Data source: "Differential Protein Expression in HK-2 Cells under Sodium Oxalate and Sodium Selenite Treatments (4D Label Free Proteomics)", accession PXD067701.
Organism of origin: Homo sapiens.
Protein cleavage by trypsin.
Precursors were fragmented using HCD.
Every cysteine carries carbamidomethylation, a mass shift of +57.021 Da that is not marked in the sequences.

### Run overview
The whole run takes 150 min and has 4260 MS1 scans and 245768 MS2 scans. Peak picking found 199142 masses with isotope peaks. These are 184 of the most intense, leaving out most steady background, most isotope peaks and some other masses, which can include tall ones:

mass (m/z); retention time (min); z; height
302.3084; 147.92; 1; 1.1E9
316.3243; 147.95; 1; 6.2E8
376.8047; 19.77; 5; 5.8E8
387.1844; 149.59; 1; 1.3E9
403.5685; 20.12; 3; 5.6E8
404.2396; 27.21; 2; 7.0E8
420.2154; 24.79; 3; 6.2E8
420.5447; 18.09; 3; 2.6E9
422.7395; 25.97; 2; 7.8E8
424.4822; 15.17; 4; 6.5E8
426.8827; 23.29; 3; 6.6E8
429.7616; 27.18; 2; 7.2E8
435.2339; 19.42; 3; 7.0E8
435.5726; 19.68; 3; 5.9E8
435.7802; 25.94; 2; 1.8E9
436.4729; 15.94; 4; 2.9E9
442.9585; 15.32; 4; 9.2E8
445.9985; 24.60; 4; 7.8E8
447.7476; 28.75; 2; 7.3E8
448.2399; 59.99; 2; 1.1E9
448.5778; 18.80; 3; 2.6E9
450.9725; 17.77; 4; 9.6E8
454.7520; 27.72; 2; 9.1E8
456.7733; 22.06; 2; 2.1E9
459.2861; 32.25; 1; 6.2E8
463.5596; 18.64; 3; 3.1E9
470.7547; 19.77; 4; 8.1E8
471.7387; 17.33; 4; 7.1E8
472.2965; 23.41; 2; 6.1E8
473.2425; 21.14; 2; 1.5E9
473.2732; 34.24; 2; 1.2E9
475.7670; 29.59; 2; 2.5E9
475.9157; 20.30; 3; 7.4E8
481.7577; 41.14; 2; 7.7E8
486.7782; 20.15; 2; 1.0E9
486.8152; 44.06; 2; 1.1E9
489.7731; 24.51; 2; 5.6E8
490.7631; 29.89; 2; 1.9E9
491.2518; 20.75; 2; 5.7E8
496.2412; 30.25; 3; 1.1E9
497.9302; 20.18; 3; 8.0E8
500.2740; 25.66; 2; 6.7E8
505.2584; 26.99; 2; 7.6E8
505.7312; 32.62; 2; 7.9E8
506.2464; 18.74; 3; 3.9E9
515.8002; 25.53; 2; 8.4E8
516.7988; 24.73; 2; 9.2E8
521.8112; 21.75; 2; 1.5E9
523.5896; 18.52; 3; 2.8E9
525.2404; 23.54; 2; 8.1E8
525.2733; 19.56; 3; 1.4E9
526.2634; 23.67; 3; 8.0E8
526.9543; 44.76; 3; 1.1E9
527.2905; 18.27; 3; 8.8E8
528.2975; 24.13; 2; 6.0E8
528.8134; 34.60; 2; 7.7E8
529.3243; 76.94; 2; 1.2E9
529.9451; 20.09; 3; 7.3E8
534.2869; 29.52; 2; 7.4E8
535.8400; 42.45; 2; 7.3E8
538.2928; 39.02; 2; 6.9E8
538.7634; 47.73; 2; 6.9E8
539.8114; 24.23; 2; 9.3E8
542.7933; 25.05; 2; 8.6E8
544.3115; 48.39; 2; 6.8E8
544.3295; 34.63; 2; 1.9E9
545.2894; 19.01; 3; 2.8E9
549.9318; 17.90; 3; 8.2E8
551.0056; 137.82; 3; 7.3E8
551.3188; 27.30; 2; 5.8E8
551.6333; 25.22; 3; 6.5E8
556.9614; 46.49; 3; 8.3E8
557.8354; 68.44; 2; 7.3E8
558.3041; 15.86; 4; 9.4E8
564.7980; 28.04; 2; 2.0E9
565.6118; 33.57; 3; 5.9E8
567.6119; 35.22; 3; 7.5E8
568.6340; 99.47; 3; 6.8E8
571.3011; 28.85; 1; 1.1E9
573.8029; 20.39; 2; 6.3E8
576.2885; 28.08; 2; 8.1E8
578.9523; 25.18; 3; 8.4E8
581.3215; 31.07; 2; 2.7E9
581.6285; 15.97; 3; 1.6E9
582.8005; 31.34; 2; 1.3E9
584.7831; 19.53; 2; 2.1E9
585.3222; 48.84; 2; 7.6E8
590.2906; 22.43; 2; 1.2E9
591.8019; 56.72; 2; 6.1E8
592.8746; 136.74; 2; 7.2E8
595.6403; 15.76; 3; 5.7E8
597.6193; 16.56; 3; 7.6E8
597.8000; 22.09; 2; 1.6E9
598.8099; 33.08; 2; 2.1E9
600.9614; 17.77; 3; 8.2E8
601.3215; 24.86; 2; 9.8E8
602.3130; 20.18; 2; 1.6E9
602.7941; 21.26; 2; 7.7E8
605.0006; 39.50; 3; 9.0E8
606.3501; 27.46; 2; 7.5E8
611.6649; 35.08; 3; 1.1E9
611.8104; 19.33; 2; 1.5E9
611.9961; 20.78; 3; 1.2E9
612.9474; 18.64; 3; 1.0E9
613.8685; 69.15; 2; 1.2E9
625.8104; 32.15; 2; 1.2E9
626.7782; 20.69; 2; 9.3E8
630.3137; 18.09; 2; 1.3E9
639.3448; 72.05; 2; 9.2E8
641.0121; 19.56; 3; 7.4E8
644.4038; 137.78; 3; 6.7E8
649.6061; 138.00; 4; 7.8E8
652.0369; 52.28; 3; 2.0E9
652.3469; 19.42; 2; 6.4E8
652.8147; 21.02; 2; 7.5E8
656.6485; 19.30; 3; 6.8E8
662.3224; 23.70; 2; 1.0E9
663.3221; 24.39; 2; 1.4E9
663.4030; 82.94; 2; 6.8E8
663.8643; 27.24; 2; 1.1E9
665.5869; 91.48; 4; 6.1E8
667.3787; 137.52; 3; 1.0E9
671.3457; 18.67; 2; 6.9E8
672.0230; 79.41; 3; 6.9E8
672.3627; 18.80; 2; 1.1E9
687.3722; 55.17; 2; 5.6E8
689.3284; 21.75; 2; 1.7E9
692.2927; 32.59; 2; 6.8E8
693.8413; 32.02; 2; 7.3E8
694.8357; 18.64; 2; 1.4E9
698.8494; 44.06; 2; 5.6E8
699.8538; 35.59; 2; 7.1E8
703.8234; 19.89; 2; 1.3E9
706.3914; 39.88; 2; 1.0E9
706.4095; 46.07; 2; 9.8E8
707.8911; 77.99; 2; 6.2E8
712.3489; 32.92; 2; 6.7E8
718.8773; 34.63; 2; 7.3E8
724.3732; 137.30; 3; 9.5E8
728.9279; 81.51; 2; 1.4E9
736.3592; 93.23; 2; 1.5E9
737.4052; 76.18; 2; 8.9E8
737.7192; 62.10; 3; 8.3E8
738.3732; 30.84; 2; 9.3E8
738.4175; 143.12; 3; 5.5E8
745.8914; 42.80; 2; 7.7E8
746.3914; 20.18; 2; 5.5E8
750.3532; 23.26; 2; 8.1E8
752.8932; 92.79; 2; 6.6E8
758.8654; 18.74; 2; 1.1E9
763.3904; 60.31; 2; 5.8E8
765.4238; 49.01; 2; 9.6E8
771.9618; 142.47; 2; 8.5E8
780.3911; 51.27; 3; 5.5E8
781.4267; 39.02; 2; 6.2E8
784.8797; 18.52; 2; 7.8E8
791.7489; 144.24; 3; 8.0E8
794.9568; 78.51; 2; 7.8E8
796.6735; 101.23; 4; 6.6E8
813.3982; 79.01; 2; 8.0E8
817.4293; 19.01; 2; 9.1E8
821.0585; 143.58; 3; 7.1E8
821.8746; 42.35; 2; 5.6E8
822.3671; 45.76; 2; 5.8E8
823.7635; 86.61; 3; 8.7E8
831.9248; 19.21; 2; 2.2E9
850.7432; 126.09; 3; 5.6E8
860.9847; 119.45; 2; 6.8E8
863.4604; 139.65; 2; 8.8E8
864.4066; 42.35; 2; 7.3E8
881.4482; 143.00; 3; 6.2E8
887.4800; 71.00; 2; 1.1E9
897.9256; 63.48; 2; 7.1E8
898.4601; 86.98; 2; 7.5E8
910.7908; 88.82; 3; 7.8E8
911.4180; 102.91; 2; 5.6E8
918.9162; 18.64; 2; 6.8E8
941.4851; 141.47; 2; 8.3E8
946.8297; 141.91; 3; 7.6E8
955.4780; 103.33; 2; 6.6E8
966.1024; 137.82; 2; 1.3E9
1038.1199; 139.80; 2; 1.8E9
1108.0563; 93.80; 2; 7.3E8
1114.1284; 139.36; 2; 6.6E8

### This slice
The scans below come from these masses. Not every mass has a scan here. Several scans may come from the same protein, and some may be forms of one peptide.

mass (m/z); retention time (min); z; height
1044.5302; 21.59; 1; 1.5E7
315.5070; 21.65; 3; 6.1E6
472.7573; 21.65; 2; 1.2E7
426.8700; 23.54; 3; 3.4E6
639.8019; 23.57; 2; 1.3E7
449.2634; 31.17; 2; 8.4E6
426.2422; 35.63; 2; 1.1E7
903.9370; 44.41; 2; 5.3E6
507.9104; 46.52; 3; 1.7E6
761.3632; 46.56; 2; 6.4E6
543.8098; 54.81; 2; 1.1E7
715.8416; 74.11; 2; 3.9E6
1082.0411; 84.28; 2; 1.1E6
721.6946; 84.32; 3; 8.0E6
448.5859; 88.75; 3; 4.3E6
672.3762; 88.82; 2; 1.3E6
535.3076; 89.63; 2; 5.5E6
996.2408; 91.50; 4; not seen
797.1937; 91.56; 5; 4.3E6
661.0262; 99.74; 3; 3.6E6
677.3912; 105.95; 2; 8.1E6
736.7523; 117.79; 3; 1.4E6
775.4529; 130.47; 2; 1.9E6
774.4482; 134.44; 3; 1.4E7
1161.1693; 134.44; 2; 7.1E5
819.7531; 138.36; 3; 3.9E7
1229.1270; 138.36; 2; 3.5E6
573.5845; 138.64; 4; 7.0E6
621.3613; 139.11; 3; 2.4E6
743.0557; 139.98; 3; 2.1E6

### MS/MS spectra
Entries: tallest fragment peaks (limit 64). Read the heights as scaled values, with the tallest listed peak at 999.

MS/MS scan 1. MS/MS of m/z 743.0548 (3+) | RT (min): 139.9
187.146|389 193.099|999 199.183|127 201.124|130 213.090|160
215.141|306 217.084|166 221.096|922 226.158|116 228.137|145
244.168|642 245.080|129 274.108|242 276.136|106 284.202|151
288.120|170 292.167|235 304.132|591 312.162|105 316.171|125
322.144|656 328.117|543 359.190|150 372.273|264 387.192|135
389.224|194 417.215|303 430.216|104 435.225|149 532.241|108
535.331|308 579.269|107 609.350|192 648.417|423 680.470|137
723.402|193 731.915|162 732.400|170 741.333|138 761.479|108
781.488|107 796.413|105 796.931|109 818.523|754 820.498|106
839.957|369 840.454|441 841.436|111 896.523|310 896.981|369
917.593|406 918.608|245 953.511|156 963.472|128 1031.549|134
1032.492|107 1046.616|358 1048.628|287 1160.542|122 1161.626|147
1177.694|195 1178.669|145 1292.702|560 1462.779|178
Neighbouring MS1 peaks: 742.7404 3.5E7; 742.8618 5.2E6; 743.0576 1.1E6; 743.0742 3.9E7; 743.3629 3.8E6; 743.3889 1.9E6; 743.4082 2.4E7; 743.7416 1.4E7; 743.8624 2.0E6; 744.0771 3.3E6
Marked peaks: 609.350 y5 | 723.402 y6 +N | 1046.616 y9 +PLI | 1161.626 y10 +D | 213.090 b2 +DP | 328.117 b3 +D
Plausible peptides:
1) DPDLPAFYFDPLINPISHR (confidence 0.75)

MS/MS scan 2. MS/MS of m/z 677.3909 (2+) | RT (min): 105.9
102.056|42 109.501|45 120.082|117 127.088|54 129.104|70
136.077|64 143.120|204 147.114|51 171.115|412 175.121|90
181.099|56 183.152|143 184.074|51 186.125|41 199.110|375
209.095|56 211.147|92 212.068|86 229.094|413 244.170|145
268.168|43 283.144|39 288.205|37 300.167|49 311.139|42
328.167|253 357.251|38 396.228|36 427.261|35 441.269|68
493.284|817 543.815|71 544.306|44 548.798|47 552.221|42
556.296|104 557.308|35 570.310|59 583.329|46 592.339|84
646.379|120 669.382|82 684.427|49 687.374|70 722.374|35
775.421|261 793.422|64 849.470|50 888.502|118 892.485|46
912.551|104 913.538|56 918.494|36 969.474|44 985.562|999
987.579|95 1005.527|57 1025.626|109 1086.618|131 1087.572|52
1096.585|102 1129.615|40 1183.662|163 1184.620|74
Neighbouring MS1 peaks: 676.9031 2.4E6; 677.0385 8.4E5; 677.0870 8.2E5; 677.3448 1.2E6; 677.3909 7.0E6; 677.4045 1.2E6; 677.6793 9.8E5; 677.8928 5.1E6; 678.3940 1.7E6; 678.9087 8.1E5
Marked peaks: 175.121 y1 +R | 288.205 y2 +L | 646.379 y5 +NMI | 775.421 y6 +E | 888.502 y7 +I | 985.562 y8 +P | 493.284 y8++ | 1086.618 y9 +T | 543.815 y9++ | 1183.662 y10 +P | 592.339 y10++ | 171.115 b2 +GL | 268.168 b3 +P | 583.329 y10-H2O++ | 143.120 a2 | 181.099 internal PT-H2O | 183.152 internal LP-CO | 199.110 internal PT | 211.147 internal LP | 102.056 imm(E)
Plausible peptides:
1) GLPTPIENMILR (confidence 0.99)

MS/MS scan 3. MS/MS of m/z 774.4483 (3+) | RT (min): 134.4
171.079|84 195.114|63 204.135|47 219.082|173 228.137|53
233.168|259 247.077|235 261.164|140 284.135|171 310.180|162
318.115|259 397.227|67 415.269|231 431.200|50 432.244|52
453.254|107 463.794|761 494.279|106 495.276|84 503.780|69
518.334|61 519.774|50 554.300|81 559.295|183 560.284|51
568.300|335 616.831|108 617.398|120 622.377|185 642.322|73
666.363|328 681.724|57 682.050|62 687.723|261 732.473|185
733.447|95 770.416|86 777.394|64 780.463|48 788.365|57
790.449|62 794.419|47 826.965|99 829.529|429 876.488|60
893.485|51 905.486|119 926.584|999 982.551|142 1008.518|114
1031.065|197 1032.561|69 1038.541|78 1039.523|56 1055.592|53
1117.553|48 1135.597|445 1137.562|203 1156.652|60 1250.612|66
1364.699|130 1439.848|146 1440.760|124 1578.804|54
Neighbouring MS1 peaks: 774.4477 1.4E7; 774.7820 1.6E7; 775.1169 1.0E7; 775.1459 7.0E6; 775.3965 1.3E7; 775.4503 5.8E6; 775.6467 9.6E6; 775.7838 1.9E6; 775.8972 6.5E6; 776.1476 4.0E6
Marked peaks: 310.180 y2 +YK | 732.473 y6 | 829.529 y7 +P | 415.269 y7++ | 926.584 y8 +P | 463.794 y8++ | 982.551 y17++ | 687.723 y18+++ +P | 261.164 b2 +LF | 233.168 a2 | 397.227 internal PWI | 494.279 internal PPWI | 622.377 internal PPWIK
Plausible peptides:
1) LFPPWIKPADTEPPPLLVYK (confidence 0.90)

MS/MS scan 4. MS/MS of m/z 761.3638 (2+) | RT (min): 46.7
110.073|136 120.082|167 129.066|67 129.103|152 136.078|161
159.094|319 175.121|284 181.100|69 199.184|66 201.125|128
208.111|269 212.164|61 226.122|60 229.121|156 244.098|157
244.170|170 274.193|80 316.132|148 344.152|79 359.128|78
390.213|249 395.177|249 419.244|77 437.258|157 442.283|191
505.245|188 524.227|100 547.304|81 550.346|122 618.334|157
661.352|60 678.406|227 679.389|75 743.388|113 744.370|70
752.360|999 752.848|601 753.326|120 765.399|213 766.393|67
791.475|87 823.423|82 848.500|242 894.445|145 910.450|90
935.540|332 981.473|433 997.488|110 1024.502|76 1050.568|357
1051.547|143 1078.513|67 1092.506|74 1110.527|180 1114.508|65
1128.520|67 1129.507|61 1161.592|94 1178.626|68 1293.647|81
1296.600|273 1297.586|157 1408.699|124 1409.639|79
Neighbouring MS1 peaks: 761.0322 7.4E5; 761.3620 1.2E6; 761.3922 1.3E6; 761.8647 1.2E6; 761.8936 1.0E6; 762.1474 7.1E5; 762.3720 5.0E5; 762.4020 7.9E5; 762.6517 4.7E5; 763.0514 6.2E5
Marked peaks: 175.121 y1 +R | 390.213 y3 +SQ | 505.245 y4 +D | 618.334 y5 +I | 765.399 y6 +F | 894.445 y7 +E | 981.473 y8 +S | 1110.527 y9 +E | 1296.600 y10 +W | 226.122 b2 +QP | 1092.506 y9-H2O | 208.111 b2-H2O | 395.177 b3-NH3 | 524.227 b4-NH3 | 1114.508 b9-H2O | 752.360 precursor-H2O++ | 752.848 precursor-NH3++ | 201.125 internal ID-CO | 229.121 internal ID | 316.132 internal WE | 120.082 imm(F) | 159.094 imm(W)
Plausible peptides:
1) QPWESEFIDSQR (confidence 0.99)

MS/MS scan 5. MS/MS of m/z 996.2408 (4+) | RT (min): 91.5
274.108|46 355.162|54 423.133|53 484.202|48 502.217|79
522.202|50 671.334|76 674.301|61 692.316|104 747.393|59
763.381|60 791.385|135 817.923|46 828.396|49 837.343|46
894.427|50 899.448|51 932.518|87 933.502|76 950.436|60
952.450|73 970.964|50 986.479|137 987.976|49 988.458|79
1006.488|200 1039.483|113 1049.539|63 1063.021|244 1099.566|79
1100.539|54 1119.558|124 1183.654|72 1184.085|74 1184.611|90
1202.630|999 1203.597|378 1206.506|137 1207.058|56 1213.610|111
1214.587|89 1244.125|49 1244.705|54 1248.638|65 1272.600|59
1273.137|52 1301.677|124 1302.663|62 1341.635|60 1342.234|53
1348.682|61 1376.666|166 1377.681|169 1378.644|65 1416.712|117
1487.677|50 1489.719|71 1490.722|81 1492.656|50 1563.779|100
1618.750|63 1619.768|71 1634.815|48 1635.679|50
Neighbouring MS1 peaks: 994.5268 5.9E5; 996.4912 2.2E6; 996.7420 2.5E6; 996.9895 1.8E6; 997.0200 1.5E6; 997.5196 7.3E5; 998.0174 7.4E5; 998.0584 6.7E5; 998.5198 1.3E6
Marked peaks: 952.450 y8 | 1039.483 y9 +S | 1487.677 y13 | 970.964 b15++ | 1006.488 b16++ +A | 671.334 b16+++ | 1063.021 b17++ +L | 1119.558 b18++ +L | 894.427 b22+++ | 1273.137 y22-H2O++ | 1341.635 y23-H2O++
Plausible peptides:
1) EFYHEVHRPSHFLNFALLQEGEVYSADREDLYA (confidence 0.90)
Another precursor seems to contribute: LGVCFDVPTASVTEIQEK, 2+, precursor 997.02. Ions: 692.316 b6 | 747.393 y6 | 791.385 b7 | 1202.630 y11

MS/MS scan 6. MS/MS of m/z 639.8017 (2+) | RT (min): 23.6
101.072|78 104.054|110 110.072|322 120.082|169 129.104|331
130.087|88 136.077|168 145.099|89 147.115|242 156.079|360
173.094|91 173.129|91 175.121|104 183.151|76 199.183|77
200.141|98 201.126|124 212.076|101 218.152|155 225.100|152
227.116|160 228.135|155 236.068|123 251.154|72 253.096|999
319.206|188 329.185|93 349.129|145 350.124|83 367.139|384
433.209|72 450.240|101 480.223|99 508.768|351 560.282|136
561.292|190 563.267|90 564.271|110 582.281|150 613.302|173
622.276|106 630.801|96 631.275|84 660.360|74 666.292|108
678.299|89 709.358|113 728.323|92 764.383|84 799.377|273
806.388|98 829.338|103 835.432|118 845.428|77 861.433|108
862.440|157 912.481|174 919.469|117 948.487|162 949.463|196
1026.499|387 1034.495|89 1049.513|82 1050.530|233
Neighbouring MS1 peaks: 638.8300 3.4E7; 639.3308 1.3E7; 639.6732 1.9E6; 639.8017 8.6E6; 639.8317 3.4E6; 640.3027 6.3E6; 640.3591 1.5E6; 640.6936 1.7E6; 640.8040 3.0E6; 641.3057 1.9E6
Marked peaks: 147.115 y1 +K | 218.152 y2 +A | 450.240 y4 +MT | 613.302 y5 +Y | 728.323 y6 +D | 799.377 y7 +A | 1026.499 y9 +NI | 582.281 y10++ +H | 253.096 b2 +DH | 367.139 b3 +N | 480.223 b4 +I | 666.292 b6 +AD | 829.338 b7 +Y | 129.104 y1-H2O | 130.087 y1-NH3 | 200.141 y2-H2O | 201.126 y2-NH3 | 433.209 y4-NH3 | 349.129 b3-H2O | 225.100 a2 | 630.801 precursor-H2O++ | 631.275 precursor-NH3++ | 145.099 internal TA-CO | 173.094 internal TA | 228.135 internal NI | 104.054 imm(M) | 110.072 imm(H) | 136.077 imm(Y)
Plausible peptides:
1) DHNIADYMTAK (confidence 0.99)

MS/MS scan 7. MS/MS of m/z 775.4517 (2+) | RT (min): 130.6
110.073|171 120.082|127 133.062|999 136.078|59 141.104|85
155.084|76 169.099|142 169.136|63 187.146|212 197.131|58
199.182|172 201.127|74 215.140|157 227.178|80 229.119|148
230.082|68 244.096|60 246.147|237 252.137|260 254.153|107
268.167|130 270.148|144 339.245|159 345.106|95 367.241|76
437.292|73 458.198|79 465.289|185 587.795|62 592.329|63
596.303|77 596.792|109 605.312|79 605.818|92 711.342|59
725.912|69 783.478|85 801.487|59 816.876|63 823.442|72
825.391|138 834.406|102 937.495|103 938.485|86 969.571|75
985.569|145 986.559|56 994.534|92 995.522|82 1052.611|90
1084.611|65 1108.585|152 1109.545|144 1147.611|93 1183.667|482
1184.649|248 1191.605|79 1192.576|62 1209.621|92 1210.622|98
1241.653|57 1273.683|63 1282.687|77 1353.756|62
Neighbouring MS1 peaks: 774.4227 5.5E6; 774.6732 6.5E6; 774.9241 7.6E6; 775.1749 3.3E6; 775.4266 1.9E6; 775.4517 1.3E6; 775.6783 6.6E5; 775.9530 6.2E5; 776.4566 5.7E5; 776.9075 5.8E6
Against scan 2, the neutral mass is about 196.12 Da heavier. Recurring here: scan 2's y8, y10 and y10++. Shifted by that mass: scan 2's b2 to 367.241 (b4 here).
Marked peaks: 985.569 y8 | 1183.667 y10 +PT | 592.329 y10++ | 1353.756 y12 +GL | 725.912 y13++ +P | 197.131 b2 +VP | 254.153 b3 +G | 367.241 b4 +L | 169.136 a2 | 339.245 a4
Plausible peptides:
1) VPGLPTPIENMILR (confidence 0.90)

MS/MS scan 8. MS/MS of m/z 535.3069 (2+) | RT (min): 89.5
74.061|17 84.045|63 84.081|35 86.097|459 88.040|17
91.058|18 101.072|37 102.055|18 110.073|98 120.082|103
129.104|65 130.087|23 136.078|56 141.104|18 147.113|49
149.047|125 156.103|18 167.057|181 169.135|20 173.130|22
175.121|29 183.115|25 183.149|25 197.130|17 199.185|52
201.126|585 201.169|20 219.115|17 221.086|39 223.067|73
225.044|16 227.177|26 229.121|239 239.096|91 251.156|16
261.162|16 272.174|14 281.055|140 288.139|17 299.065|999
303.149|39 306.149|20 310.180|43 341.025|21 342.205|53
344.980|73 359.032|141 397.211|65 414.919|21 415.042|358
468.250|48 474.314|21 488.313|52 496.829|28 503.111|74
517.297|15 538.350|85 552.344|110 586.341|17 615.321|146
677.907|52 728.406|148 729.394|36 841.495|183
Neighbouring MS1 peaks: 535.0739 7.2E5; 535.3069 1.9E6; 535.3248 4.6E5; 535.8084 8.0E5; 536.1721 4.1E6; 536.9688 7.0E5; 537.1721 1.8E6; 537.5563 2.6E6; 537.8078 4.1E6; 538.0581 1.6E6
Marked peaks: 147.113 y1 +K | 310.180 y2 +Y | 397.211 y3 +S | 468.250 y4 +A | 615.321 y5 +F | 728.406 y6 +L | 841.495 y7 +L | 229.121 b2 +DI | 342.205 b3 +L | 129.104 y1-H2O | 130.087 y1-NH3 | 88.040 a1 | 201.126 a2 | 288.139 internal FAS-H2O | 306.149 internal FAS | 84.081 imm(K-NH3) | 86.097 imm(L/I) | 120.082 imm(F) | 136.078 imm(Y)
Plausible peptides:
1) DILLFASYK (confidence 0.99)

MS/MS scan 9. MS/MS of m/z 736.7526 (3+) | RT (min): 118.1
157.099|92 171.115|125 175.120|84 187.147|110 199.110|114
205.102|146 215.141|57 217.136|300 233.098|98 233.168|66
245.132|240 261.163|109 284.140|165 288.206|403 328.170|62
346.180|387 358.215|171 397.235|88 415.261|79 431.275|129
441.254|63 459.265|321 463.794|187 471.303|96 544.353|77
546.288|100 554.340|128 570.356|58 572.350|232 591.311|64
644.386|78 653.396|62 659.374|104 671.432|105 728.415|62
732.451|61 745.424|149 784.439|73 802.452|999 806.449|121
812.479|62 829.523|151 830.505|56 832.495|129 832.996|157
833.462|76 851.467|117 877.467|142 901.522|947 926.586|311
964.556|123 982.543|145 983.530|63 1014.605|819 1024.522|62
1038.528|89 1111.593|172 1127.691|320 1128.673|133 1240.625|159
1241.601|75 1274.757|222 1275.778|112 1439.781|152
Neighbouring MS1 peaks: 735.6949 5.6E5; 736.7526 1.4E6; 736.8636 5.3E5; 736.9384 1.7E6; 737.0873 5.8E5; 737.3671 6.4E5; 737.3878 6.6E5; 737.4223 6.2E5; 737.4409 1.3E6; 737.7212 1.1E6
Against scan 3, the neutral mass is about 113.09 Da lighter. The peaks in common include that scan's y7, y7++, y8, y8++ and y17++.
Marked peaks: 829.523 y7 | 415.261 y7++ | 926.586 y8 +P | 463.794 y8++ | 1439.781 y13 | 784.439 y14++ +K | 982.543 y17++ +PWI | 245.132 b2 +FP | 812.479 y7-NH3 | 217.136 a2
Plausible peptides:
1) FPPWIKPADTEPPPLLVYK (confidence 0.55)

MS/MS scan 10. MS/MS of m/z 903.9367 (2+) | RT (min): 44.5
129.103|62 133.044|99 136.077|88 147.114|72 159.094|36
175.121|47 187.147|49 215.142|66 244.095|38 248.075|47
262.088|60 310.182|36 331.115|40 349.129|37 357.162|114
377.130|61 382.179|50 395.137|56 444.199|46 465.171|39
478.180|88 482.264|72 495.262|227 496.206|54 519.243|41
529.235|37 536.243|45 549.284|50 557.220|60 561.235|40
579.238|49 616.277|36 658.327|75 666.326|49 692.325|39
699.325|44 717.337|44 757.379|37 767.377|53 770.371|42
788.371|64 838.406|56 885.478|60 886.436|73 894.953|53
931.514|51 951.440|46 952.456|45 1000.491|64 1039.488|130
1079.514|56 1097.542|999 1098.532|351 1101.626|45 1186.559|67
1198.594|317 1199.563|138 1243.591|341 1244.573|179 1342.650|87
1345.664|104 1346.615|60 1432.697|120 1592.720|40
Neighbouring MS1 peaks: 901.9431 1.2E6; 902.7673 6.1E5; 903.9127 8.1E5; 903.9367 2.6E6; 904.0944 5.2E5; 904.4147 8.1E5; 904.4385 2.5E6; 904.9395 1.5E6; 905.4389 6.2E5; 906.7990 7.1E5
Marked peaks: 147.114 y1 +K | 310.182 y2 +Y | 482.264 y4 +TA | 1000.491 y9 | 1097.542 y10 +P | 549.284 y10++ | 1198.594 y11 +T | 1345.664 y12 +F | 1432.697 y13 +S | 1592.720 y14 +C | 215.142 b2 +IT | 951.440 b9 | 129.103 y1-H2O | 357.162 b3-H2O | 444.199 b4-H2O | 692.325 b6-H2O | 187.147 a2 | 133.044 imm(C(cam)) | 136.077 imm(Y)
Plausible peptides:
1) ITCSFTPGSCTLTAYK (confidence 0.99)

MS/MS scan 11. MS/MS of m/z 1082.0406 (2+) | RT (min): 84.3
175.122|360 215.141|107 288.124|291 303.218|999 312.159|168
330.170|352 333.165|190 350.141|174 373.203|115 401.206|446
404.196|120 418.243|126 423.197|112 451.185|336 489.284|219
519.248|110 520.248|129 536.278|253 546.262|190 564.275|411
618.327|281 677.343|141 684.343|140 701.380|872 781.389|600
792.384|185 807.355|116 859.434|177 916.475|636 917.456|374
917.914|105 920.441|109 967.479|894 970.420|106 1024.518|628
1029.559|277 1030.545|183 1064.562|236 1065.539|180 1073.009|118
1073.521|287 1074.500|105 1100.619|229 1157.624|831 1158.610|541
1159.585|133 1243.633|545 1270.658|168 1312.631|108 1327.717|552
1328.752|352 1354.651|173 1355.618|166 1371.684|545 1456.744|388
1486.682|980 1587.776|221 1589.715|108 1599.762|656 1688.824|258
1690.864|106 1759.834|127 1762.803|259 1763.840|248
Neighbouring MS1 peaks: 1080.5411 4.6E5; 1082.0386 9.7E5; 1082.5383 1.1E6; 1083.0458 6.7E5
Marked peaks: 175.122 y1 +R | 303.218 y2 +K | 418.243 y3 +D | 489.284 y4 +A | 618.327 y5 +E | 781.389 y6 +Y | 967.479 y7 +W | 1243.633 y9 +YL | 1371.684 y10 +Q | 1486.682 y11 +D | 1599.762 y12 +L | 917.456 y14++ +AY | 215.141 b2 +IT | 330.170 b3 +D | 401.206 b4 +A | 564.275 b5 +Y | 677.343 b6 +L | 792.384 b7 +D | 920.441 b8 +Q | 1354.651 y10-NH3 | 312.159 b3-H2O | 546.262 b5-H2O | 536.278 a5 | 1073.009 precursor-H2O++ | 1073.521 precursor-NH3++ | 288.124 internal TDA | 350.141 internal DAY | 451.185 internal TDAY | 520.248 internal YLDQ
Plausible peptides:
1) ITDAYLDQYLWYEADKR (confidence 0.99)
Another precursor seems to contribute: FGQAATMEGIGAIGGTPPAFNR, 2+, precursor 1082.05. Ions: 404.196 b4 | 701.380 y6 | 916.475 y9 | 1029.559 y10 | 1157.624 y12 | 1327.717 y14

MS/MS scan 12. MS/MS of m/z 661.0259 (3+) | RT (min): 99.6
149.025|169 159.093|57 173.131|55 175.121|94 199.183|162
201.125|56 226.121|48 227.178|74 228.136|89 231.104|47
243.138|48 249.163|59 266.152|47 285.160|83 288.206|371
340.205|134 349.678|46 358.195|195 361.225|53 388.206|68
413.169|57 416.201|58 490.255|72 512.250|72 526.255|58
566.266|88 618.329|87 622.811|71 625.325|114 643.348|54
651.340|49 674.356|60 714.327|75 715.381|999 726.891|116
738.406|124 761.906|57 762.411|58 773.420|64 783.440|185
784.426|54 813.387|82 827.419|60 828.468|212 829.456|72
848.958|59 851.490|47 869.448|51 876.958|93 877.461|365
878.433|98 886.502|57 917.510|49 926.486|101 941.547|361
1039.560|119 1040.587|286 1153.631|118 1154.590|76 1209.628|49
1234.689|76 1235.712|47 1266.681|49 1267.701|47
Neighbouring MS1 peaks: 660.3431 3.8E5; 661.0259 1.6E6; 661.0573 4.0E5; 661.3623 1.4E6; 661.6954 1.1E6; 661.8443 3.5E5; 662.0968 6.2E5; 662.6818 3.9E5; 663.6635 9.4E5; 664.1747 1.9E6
Marked peaks: 175.121 y1 +R | 288.206 y2 +L | 618.329 y5 +QSD | 715.381 y6 +P | 358.195 y6++ | 828.468 y7 +I | 941.547 y8 +L | 1234.689 y11 +GHV | 726.891 y13++ +SM | 783.440 y14++ +L | 848.958 y15++ +M | 877.461 y16++ +G | 228.136 b3 +GGL | 285.160 b4 +G | 416.201 b5 +M | 1266.681 b13 | 349.678 y6-NH3++ | 388.206 a5 | 173.131 internal LS-CO | 199.183 internal LI-CO | 201.125 internal LS | 226.121 internal PQ | 227.178 internal LI
Plausible peptides:
1) GGLGMLSMGHVLIPQSDLR (confidence 0.99)

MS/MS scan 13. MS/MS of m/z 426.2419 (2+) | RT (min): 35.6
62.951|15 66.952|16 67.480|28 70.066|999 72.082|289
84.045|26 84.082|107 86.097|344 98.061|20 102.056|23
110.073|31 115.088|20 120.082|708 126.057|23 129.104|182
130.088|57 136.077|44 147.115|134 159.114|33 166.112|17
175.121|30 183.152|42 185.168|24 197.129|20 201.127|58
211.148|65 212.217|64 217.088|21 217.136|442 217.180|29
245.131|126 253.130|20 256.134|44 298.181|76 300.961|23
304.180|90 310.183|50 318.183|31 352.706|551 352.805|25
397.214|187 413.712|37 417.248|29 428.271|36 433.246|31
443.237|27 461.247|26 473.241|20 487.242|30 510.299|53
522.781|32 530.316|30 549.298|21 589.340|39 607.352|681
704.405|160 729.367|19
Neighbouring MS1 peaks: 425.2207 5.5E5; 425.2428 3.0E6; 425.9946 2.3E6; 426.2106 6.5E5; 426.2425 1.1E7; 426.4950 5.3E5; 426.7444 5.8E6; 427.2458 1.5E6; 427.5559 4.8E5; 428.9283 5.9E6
Marked peaks: 147.115 y1 +K | 310.183 y2 +Y | 397.214 y3 +S | 510.299 y4 +L | 607.352 y5 +P | 304.180 y5++ | 704.405 y6 +P | 352.706 y6++ | 245.131 b2 +FP | 129.104 y1-H2O | 130.088 y1-NH3 | 589.340 y5-H2O | 217.136 a2 | 183.152 internal PL-CO | 201.127 internal LS | 211.148 internal PL | 298.181 internal PLS | 461.247 internal PLSY | 70.066 imm(P) | 84.082 imm(K-NH3) | 86.097 imm(L/I) | 120.082 imm(F) | 136.077 imm(Y)
Plausible peptides:
1) FPPLSYK (confidence 0.99)

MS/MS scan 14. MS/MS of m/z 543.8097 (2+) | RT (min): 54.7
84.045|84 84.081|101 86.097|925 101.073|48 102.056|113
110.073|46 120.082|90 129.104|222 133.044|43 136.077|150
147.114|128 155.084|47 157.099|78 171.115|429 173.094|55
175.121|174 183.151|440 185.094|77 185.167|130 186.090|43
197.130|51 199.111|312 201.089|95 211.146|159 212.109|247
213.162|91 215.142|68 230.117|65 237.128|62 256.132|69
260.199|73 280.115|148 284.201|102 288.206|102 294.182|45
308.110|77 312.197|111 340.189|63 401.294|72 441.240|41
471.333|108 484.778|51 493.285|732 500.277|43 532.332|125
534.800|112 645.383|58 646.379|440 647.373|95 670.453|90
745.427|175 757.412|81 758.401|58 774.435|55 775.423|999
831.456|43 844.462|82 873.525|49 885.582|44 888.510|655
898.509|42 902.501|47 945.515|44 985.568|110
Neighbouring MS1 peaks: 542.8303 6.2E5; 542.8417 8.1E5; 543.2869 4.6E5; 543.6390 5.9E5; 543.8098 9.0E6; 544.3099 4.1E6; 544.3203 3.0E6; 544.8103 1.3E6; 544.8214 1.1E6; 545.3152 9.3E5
Relative to scan 2, this peptide measures about 267.16 Da lighter. Recurring here: scan 2's y1, y2, y5, y6, y7, y8 and y8++.
Marked peaks: 175.121 y1 +R | 288.206 y2 +L | 401.294 y3 +I | 532.332 y4 +M | 646.379 y5 +N | 775.423 y6 +E | 888.510 y7 +I | 985.568 y8 +P | 493.285 y8++ | 199.111 b2 +TP | 312.197 b3 +I | 441.240 b4 +E | 757.412 y6-H2O | 758.401 y6-NH3 | 294.182 b3-H2O | 171.115 a2 | 284.201 a3 | 534.800 precursor-H2O++ | 183.151 internal PI-CO | 211.146 internal PI | 340.189 internal PIE | 84.045 imm(E-H2O) | 86.097 imm(L/I) | 102.056 imm(E)
Plausible peptides:
1) TPIENMILR (confidence 0.99)

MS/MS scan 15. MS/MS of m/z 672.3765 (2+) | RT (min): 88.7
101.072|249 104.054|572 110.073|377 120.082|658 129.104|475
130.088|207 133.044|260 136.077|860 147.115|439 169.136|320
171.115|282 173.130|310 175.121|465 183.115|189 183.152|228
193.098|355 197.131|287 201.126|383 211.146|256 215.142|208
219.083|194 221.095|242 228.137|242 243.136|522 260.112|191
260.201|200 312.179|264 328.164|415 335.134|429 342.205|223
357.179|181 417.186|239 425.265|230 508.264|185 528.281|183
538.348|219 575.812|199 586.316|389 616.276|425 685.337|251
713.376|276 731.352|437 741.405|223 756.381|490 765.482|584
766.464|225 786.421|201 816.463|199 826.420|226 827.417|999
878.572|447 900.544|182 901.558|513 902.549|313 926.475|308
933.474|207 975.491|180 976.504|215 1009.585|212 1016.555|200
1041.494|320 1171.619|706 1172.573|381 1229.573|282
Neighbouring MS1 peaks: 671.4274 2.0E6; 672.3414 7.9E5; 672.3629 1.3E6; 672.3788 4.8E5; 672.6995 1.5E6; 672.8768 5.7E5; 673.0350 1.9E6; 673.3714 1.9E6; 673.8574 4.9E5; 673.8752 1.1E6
Marked peaks: 175.121 y1 +R | 312.179 y2 +H | 425.265 y3 +I | 538.348 y4 +L | 765.482 y6 +NL | 878.572 y7 +L | 1009.585 y8 +M | 221.095 b2 +GY | 335.134 b3 +N | 193.098 a2 | 104.054 imm(M) | 110.073 imm(H) | 136.077 imm(Y)
Plausible peptides:
1) GYNMLNLLIHR (confidence 0.99)

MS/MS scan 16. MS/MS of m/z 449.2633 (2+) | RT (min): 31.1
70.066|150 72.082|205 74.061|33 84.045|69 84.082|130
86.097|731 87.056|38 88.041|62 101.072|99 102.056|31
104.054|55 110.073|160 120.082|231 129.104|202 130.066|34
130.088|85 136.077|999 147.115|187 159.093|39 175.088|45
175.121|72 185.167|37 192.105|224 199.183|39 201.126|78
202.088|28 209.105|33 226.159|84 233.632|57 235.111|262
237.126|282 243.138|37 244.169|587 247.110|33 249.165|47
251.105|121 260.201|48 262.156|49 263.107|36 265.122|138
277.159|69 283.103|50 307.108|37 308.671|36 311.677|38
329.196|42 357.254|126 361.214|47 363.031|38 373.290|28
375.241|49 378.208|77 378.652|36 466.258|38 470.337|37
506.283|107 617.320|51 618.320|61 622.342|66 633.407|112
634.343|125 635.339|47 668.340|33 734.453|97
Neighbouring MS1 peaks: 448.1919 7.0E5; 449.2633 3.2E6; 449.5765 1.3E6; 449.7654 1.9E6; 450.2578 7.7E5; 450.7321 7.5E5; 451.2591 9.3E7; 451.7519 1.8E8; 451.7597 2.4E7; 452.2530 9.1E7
Marked peaks: 147.115 y1 +K | 244.169 y2 +P | 357.254 y3 +L | 470.337 y4 +I | 633.407 y5 +Y | 734.453 y6 +T | 265.122 b2 +YT | 129.104 y1-H2O | 130.088 y1-NH3 | 226.159 y2-H2O | 247.110 b2-H2O | 237.126 a2 | 249.165 internal YI-CO | 277.159 internal YI | 378.208 internal TYI | 70.066 imm(P) | 74.061 imm(T) | 84.082 imm(K-NH3) | 86.097 imm(L/I) | 136.077 imm(Y)
Plausible peptides:
1) YTYILPK (confidence 0.99)

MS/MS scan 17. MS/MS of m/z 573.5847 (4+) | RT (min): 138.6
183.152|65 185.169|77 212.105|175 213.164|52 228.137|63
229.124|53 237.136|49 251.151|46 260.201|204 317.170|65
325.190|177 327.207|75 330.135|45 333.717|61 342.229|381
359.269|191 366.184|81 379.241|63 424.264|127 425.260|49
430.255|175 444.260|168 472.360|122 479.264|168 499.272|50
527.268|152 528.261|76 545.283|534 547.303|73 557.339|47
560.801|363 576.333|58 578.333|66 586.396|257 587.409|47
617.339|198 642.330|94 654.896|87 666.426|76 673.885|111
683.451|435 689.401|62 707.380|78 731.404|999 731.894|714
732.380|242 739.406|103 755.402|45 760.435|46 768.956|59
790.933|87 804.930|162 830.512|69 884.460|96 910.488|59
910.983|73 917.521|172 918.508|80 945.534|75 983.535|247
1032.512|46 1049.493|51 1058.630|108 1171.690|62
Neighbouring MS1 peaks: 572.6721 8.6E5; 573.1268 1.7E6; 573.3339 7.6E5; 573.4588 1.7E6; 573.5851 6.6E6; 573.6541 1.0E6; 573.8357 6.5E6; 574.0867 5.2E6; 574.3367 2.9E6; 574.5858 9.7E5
Marked peaks: 260.201 y2 +IK | 359.269 y3 +V | 472.360 y4 +I | 586.396 y5 +N | 683.451 y6 +P | 342.229 y6++ | 830.512 y7 +F | 945.534 y8 +D | 1058.630 y9 +L | 1171.690 y10 +L | 654.896 y11++ +H | 768.956 y13++ +EV | 317.170 b3 +KGM | 430.255 b4 +L | 545.283 b5 +D | 642.330 b6 +P | 755.402 b7 +L | 884.460 b8 +E | 983.535 b9 +V | 560.801 b10++ +H | 617.339 b11++ +L | 673.885 b12++ +L | 731.404 b13++ +D | 804.930 b14++ +F | 910.488 b16++ +PN | 666.426 y6-NH3 | 333.717 y6-NH3++ | 760.435 y13-NH3++ | 527.268 b5-H2O | 528.261 b5-NH3 | 212.105 internal PN | 228.137 internal NI | 237.136 internal VH | 251.151 internal HL | 325.190 internal PNI | 327.207 internal NIV | 366.184 internal EVH | 479.264 internal LEVH | 689.401 internal PLEVHL | 910.983 b16++ M+1
Plausible peptides:
1) KGMLDPLEVHLLDFPNIVIK (confidence 0.99)

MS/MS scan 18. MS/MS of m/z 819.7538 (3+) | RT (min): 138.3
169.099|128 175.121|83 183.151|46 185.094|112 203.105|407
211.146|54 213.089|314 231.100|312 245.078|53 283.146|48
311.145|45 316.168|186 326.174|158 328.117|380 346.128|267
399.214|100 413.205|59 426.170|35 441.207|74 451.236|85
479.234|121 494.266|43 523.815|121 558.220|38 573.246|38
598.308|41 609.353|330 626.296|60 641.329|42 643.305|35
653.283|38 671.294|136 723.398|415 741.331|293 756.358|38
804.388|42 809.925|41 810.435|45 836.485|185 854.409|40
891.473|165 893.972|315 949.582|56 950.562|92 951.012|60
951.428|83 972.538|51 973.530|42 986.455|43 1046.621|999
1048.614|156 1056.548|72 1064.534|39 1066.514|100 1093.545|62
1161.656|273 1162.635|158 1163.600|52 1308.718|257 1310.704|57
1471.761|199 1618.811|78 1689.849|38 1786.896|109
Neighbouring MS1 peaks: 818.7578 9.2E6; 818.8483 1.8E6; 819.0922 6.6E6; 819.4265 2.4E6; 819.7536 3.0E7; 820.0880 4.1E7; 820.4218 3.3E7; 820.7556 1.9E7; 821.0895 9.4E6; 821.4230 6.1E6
Marked peaks: 175.121 y1 +R | 399.214 y3 +SH | 609.353 y5 +PI | 723.398 y6 +N | 836.485 y7 +I | 949.582 y8 +L | 1046.621 y9 +P | 523.815 y9++ | 1161.656 y10 +D | 1308.718 y11 +F | 1471.761 y12 +Y | 809.925 y13++ +F | 893.972 y15++ +PA | 1056.548 y18++ +PDL | 231.100 b2 +TE | 346.128 b3 +D | 558.220 b5 +PD | 671.294 b6 +L | 986.455 b9 +PAF | 213.089 b2-H2O | 328.117 b3-H2O | 653.283 b6-H2O | 203.105 a2 | 169.099 internal PA | 183.151 internal LP-CO | 211.146 internal LP | 245.078 internal ED | 316.168 internal PAF | 326.174 internal PDL | 426.170 internal YFD | 479.234 internal PAFY | 494.266 internal PDLPA | 741.331 internal PAFYFD
Plausible peptides:
1) TEDPDLPAFYFDPLINPISHR (confidence 0.99)

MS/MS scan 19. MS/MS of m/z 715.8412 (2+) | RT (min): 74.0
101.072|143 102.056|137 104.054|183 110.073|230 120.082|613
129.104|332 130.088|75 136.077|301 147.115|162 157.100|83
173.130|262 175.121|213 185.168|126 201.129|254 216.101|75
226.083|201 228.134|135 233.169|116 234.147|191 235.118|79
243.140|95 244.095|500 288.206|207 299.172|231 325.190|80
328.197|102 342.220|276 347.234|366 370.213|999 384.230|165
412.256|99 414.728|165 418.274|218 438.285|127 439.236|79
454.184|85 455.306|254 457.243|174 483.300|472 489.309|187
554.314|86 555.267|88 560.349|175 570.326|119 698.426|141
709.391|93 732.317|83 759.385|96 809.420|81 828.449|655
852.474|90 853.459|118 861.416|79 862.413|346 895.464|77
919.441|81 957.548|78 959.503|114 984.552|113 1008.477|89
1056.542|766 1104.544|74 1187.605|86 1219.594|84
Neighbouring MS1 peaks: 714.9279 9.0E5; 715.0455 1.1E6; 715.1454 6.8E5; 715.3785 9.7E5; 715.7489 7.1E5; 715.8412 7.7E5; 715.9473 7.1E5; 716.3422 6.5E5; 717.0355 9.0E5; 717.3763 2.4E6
Marked peaks: 175.121 y1 +R | 288.206 y2 +I | 828.449 y6 | 414.728 y6++ | 959.503 y7 +M | 1056.542 y8 +P | 244.095 b2 +EN | 226.083 b2-H2O | 454.184 b4-H2O | 102.056 a1 | 216.101 a2 | 101.072 imm(Q) | 104.054 imm(M)
Plausible peptides:
1) ENMPMPWEQIR (confidence 0.99)

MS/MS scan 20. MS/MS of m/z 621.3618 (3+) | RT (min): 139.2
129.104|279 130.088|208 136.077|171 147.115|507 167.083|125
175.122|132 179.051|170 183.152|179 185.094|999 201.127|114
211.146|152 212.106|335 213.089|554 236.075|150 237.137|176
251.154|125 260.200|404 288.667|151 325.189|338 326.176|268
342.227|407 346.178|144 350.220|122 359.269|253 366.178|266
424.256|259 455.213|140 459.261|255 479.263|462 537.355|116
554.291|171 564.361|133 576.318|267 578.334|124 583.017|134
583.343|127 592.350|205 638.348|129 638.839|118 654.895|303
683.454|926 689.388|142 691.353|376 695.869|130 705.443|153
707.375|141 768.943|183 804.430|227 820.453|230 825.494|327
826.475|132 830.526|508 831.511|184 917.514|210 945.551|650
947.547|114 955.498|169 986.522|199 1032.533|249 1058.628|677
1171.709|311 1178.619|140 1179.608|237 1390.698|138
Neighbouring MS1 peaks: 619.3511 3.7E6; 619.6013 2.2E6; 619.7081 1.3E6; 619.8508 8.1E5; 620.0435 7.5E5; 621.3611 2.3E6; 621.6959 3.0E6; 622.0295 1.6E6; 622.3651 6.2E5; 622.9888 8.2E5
Against scan 17, this peptide measures about 429.25 Da lighter. Recurring here: scan 17's y6, y6++, y7, y8, y9, y10, y11++ and y13++. Shifted by that mass, divided by the ion's charge: that scan's b6 to 213.089 (b2 here), b8 to 455.213 (b4 here), b9 to 554.291 (b5 here), b10++ to 346.178 (b6++ here), b12++ to 459.261 (b8++ here).
Marked peaks: 147.115 y1 +K | 260.200 y2 +I | 359.269 y3 +V | 683.454 y6 +PNI | 342.227 y6++ | 830.526 y7 +F | 945.551 y8 +D | 1058.628 y9 +L | 1171.709 y10 +L | 654.895 y11++ +H | 768.943 y13++ +EV | 825.494 y14++ +L | 583.017 y15+++ +P | 213.089 b2 +DP | 326.176 b3 +L | 455.213 b4 +E | 554.291 b5 +V | 691.353 b6 +H | 346.178 b6++ | 804.430 b7 +L | 917.514 b8 +L | 459.261 b8++ | 1032.533 b9 +D | 1179.608 b10 +F | 638.839 b11++ +P | 1390.698 b12 +N | 695.869 b12++ | 129.104 y1-H2O | 130.088 y1-NH3 | 185.094 a2 | 183.152 internal PL-CO | 211.146 internal PL | 212.106 internal PN | 237.137 internal VH | 251.154 internal HL | 325.189 internal PNI | 350.220 internal VHL | 479.263 internal LEVH | 576.318 internal PLEVH
Plausible peptides:
1) DPLEVHLLDFPNIVIK (confidence 0.98)

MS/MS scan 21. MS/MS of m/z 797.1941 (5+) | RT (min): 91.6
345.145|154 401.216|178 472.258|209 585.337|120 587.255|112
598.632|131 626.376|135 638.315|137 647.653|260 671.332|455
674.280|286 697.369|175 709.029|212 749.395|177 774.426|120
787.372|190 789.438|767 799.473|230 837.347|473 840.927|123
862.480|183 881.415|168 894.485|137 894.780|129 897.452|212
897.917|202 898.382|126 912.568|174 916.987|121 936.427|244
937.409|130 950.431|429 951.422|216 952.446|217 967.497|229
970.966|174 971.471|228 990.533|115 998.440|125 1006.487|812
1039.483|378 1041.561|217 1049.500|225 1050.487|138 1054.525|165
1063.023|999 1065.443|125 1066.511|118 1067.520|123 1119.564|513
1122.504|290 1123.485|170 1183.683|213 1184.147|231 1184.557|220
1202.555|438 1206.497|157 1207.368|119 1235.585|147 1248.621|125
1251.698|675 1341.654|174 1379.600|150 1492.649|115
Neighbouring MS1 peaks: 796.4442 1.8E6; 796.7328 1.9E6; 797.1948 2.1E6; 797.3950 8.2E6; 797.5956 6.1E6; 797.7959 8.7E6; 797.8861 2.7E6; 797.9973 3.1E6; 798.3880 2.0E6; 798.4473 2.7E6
The same neutral mass as scan 5, in a different charge state and at about the same time. The peaks in common include scan 5's b15++, b16++, b16+++, b17++, b18++, y8 and y9.
Marked peaks: 881.415 y7 | 952.446 y8 +A | 1039.483 y9 +S | 1202.555 y10 +Y | 897.452 b14++ | 598.632 b14+++ | 970.966 b15++ +F | 647.653 b15+++ | 1006.487 b16++ +A | 671.332 b16+++ | 1063.023 b17++ +L | 709.029 b17+++ | 1119.564 b18++ +L | 1184.557 y10-H2O | 1341.654 y23-H2O++ | 1054.525 b17-NH3++ | 971.471 b15++ M+1
Plausible peptides:
1) EFYHEVHRPSHFLNFALLQEGEVYSADREDLYA (confidence 0.90)

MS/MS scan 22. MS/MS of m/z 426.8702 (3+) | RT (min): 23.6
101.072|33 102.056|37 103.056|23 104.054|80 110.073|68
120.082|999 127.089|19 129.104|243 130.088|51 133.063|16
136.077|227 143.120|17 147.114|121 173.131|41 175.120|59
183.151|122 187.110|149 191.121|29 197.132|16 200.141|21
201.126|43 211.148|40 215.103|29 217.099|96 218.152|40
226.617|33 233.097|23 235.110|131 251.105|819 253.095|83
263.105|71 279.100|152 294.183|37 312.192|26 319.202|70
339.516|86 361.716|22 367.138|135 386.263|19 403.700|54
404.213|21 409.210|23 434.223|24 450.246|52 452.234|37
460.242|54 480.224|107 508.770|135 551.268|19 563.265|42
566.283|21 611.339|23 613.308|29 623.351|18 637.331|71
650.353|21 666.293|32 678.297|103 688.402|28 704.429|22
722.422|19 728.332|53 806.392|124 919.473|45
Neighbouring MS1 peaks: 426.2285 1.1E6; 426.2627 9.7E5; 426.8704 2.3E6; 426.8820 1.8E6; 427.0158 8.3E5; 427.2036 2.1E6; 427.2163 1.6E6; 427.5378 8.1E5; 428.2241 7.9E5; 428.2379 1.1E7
Same neutral mass as scan 6, in a different charge state and at about the same time. Recurring here: scan 6's b3, b4, b6, y1, y2, y4, y5 and y6.
Marked peaks: 147.114 y1 +K | 218.152 y2 +A | 319.202 y3 +T | 450.246 y4 +M | 613.308 y5 +Y | 728.332 y6 +D | 253.095 b2 +DH | 367.138 b3 +N | 480.224 b4 +I | 551.268 b5 +A | 666.293 b6 +D | 129.104 y1-H2O | 130.088 y1-NH3 | 200.141 y2-H2O | 201.126 y2-NH3 | 104.054 imm(M) | 110.073 imm(H) | 136.077 imm(Y)
Plausible peptides:
1) DHNIADYMTAK (confidence 0.99)

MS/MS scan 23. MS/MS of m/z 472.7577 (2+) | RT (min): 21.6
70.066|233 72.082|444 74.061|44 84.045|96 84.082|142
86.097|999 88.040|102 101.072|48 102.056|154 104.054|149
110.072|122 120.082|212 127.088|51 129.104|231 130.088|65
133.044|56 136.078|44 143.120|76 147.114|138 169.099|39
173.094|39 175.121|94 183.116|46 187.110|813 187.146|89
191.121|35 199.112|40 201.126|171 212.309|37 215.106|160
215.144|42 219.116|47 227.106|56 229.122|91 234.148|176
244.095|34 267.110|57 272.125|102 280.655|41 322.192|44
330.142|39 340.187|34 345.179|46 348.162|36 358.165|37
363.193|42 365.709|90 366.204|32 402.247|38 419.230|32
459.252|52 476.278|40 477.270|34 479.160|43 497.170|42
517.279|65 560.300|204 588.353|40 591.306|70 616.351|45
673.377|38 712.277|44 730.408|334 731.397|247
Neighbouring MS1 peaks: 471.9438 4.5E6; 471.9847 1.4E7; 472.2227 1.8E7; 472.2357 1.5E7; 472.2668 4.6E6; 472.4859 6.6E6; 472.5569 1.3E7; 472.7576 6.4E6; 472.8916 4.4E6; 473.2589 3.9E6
Marked peaks: 175.121 y1 +R | 322.192 y2 +F | 459.252 y3 +H | 560.300 y4 +T | 280.655 y4++ | 730.408 y6 +GI | 365.709 y6++ | 215.106 b2 +DV | 272.125 b3 +G | 88.040 a1 | 187.110 a2 | 187.146 internal IT-CO | 215.144 internal IT | 72.082 imm(V) | 74.061 imm(T) | 86.097 imm(L/I) | 110.072 imm(H) | 120.082 imm(F)
Plausible peptides:
1) DVGITHFR (confidence 0.98)

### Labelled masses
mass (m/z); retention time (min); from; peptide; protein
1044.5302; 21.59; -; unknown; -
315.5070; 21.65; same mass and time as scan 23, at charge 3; DVGITHFR; PRPF8
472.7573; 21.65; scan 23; DVGITHFR; PRPF8
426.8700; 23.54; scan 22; DHNIADYMTAK; PRPF8
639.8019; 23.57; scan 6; DHNIADYMTAK; PRPF8
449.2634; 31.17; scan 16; YTYILPK; PRPF8
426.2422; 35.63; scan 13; FPPLSYK; PRPF8
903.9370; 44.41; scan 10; ITCSFTPGSCTLTAYK; PRPF8
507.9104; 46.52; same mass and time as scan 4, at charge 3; QPWESEFIDSQR; PRPF8
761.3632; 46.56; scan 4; QPWESEFIDSQR; PRPF8
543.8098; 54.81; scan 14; TPIENMILR; PRPF8
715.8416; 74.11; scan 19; ENMPMPWEQIR; PRPF8
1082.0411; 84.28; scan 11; ITDAYLDQYLWYEADKR; PRPF8
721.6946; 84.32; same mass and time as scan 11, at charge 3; ITDAYLDQYLWYEADKR; PRPF8
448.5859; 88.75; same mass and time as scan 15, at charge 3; GYNMLNLLIHR; PRPF8
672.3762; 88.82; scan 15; GYNMLNLLIHR; PRPF8
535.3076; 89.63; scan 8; DILLFASYK; PRPF8
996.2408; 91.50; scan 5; EFYHEVHRPSHFLNFALLQEGEVYSADREDLYA; PRPF8
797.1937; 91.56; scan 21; EFYHEVHRPSHFLNFALLQEGEVYSADREDLYA; PRPF8
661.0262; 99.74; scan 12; GGLGMLSMGHVLIPQSDLR; PRPF8
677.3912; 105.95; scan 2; GLPTPIENMILR; PRPF8
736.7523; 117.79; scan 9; FPPWIKPADTEPPPLLVYK (uncertain); PRPF8, if the peptide is right
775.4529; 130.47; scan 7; VPGLPTPIENMILR; PRPF8
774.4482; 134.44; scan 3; LFPPWIKPADTEPPPLLVYK; PRPF8
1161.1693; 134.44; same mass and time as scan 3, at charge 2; LFPPWIKPADTEPPPLLVYK; PRPF8
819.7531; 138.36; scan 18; TEDPDLPAFYFDPLINPISHR; PRPF8
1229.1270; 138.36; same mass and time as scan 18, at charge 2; TEDPDLPAFYFDPLINPISHR; PRPF8
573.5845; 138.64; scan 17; KGMLDPLEVHLLDFPNIVIK; PRPF8
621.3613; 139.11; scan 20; DPLEVHLLDFPNIVIK; PRPF8
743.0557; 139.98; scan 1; DPDLPAFYFDPLINPISHR (uncertain); PRPF8, if the peptide is right

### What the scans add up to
- Scans 2, 3, 4, 5, 6, 7, 8, 10, 11, 12, 13, 14, 15, 16, 17, 18, 19, 20, 21, 22 and 23: 19 peptides of Pre-mRNA-processing-splicing factor 8 (PRPF8, Q6P2Q9). These scans cover residues 104-114, 342-362, 500-510, 728-741, 827-833, 917-933, 935-954, 1002-1012, 1323-1341, 1347-1354, 1373-1384, 1628-1636, 1866-1885, 2102-2108, 2214-2229 and 2303-2335 of its 2335 residues. Scans 1 and 9 may belong here too.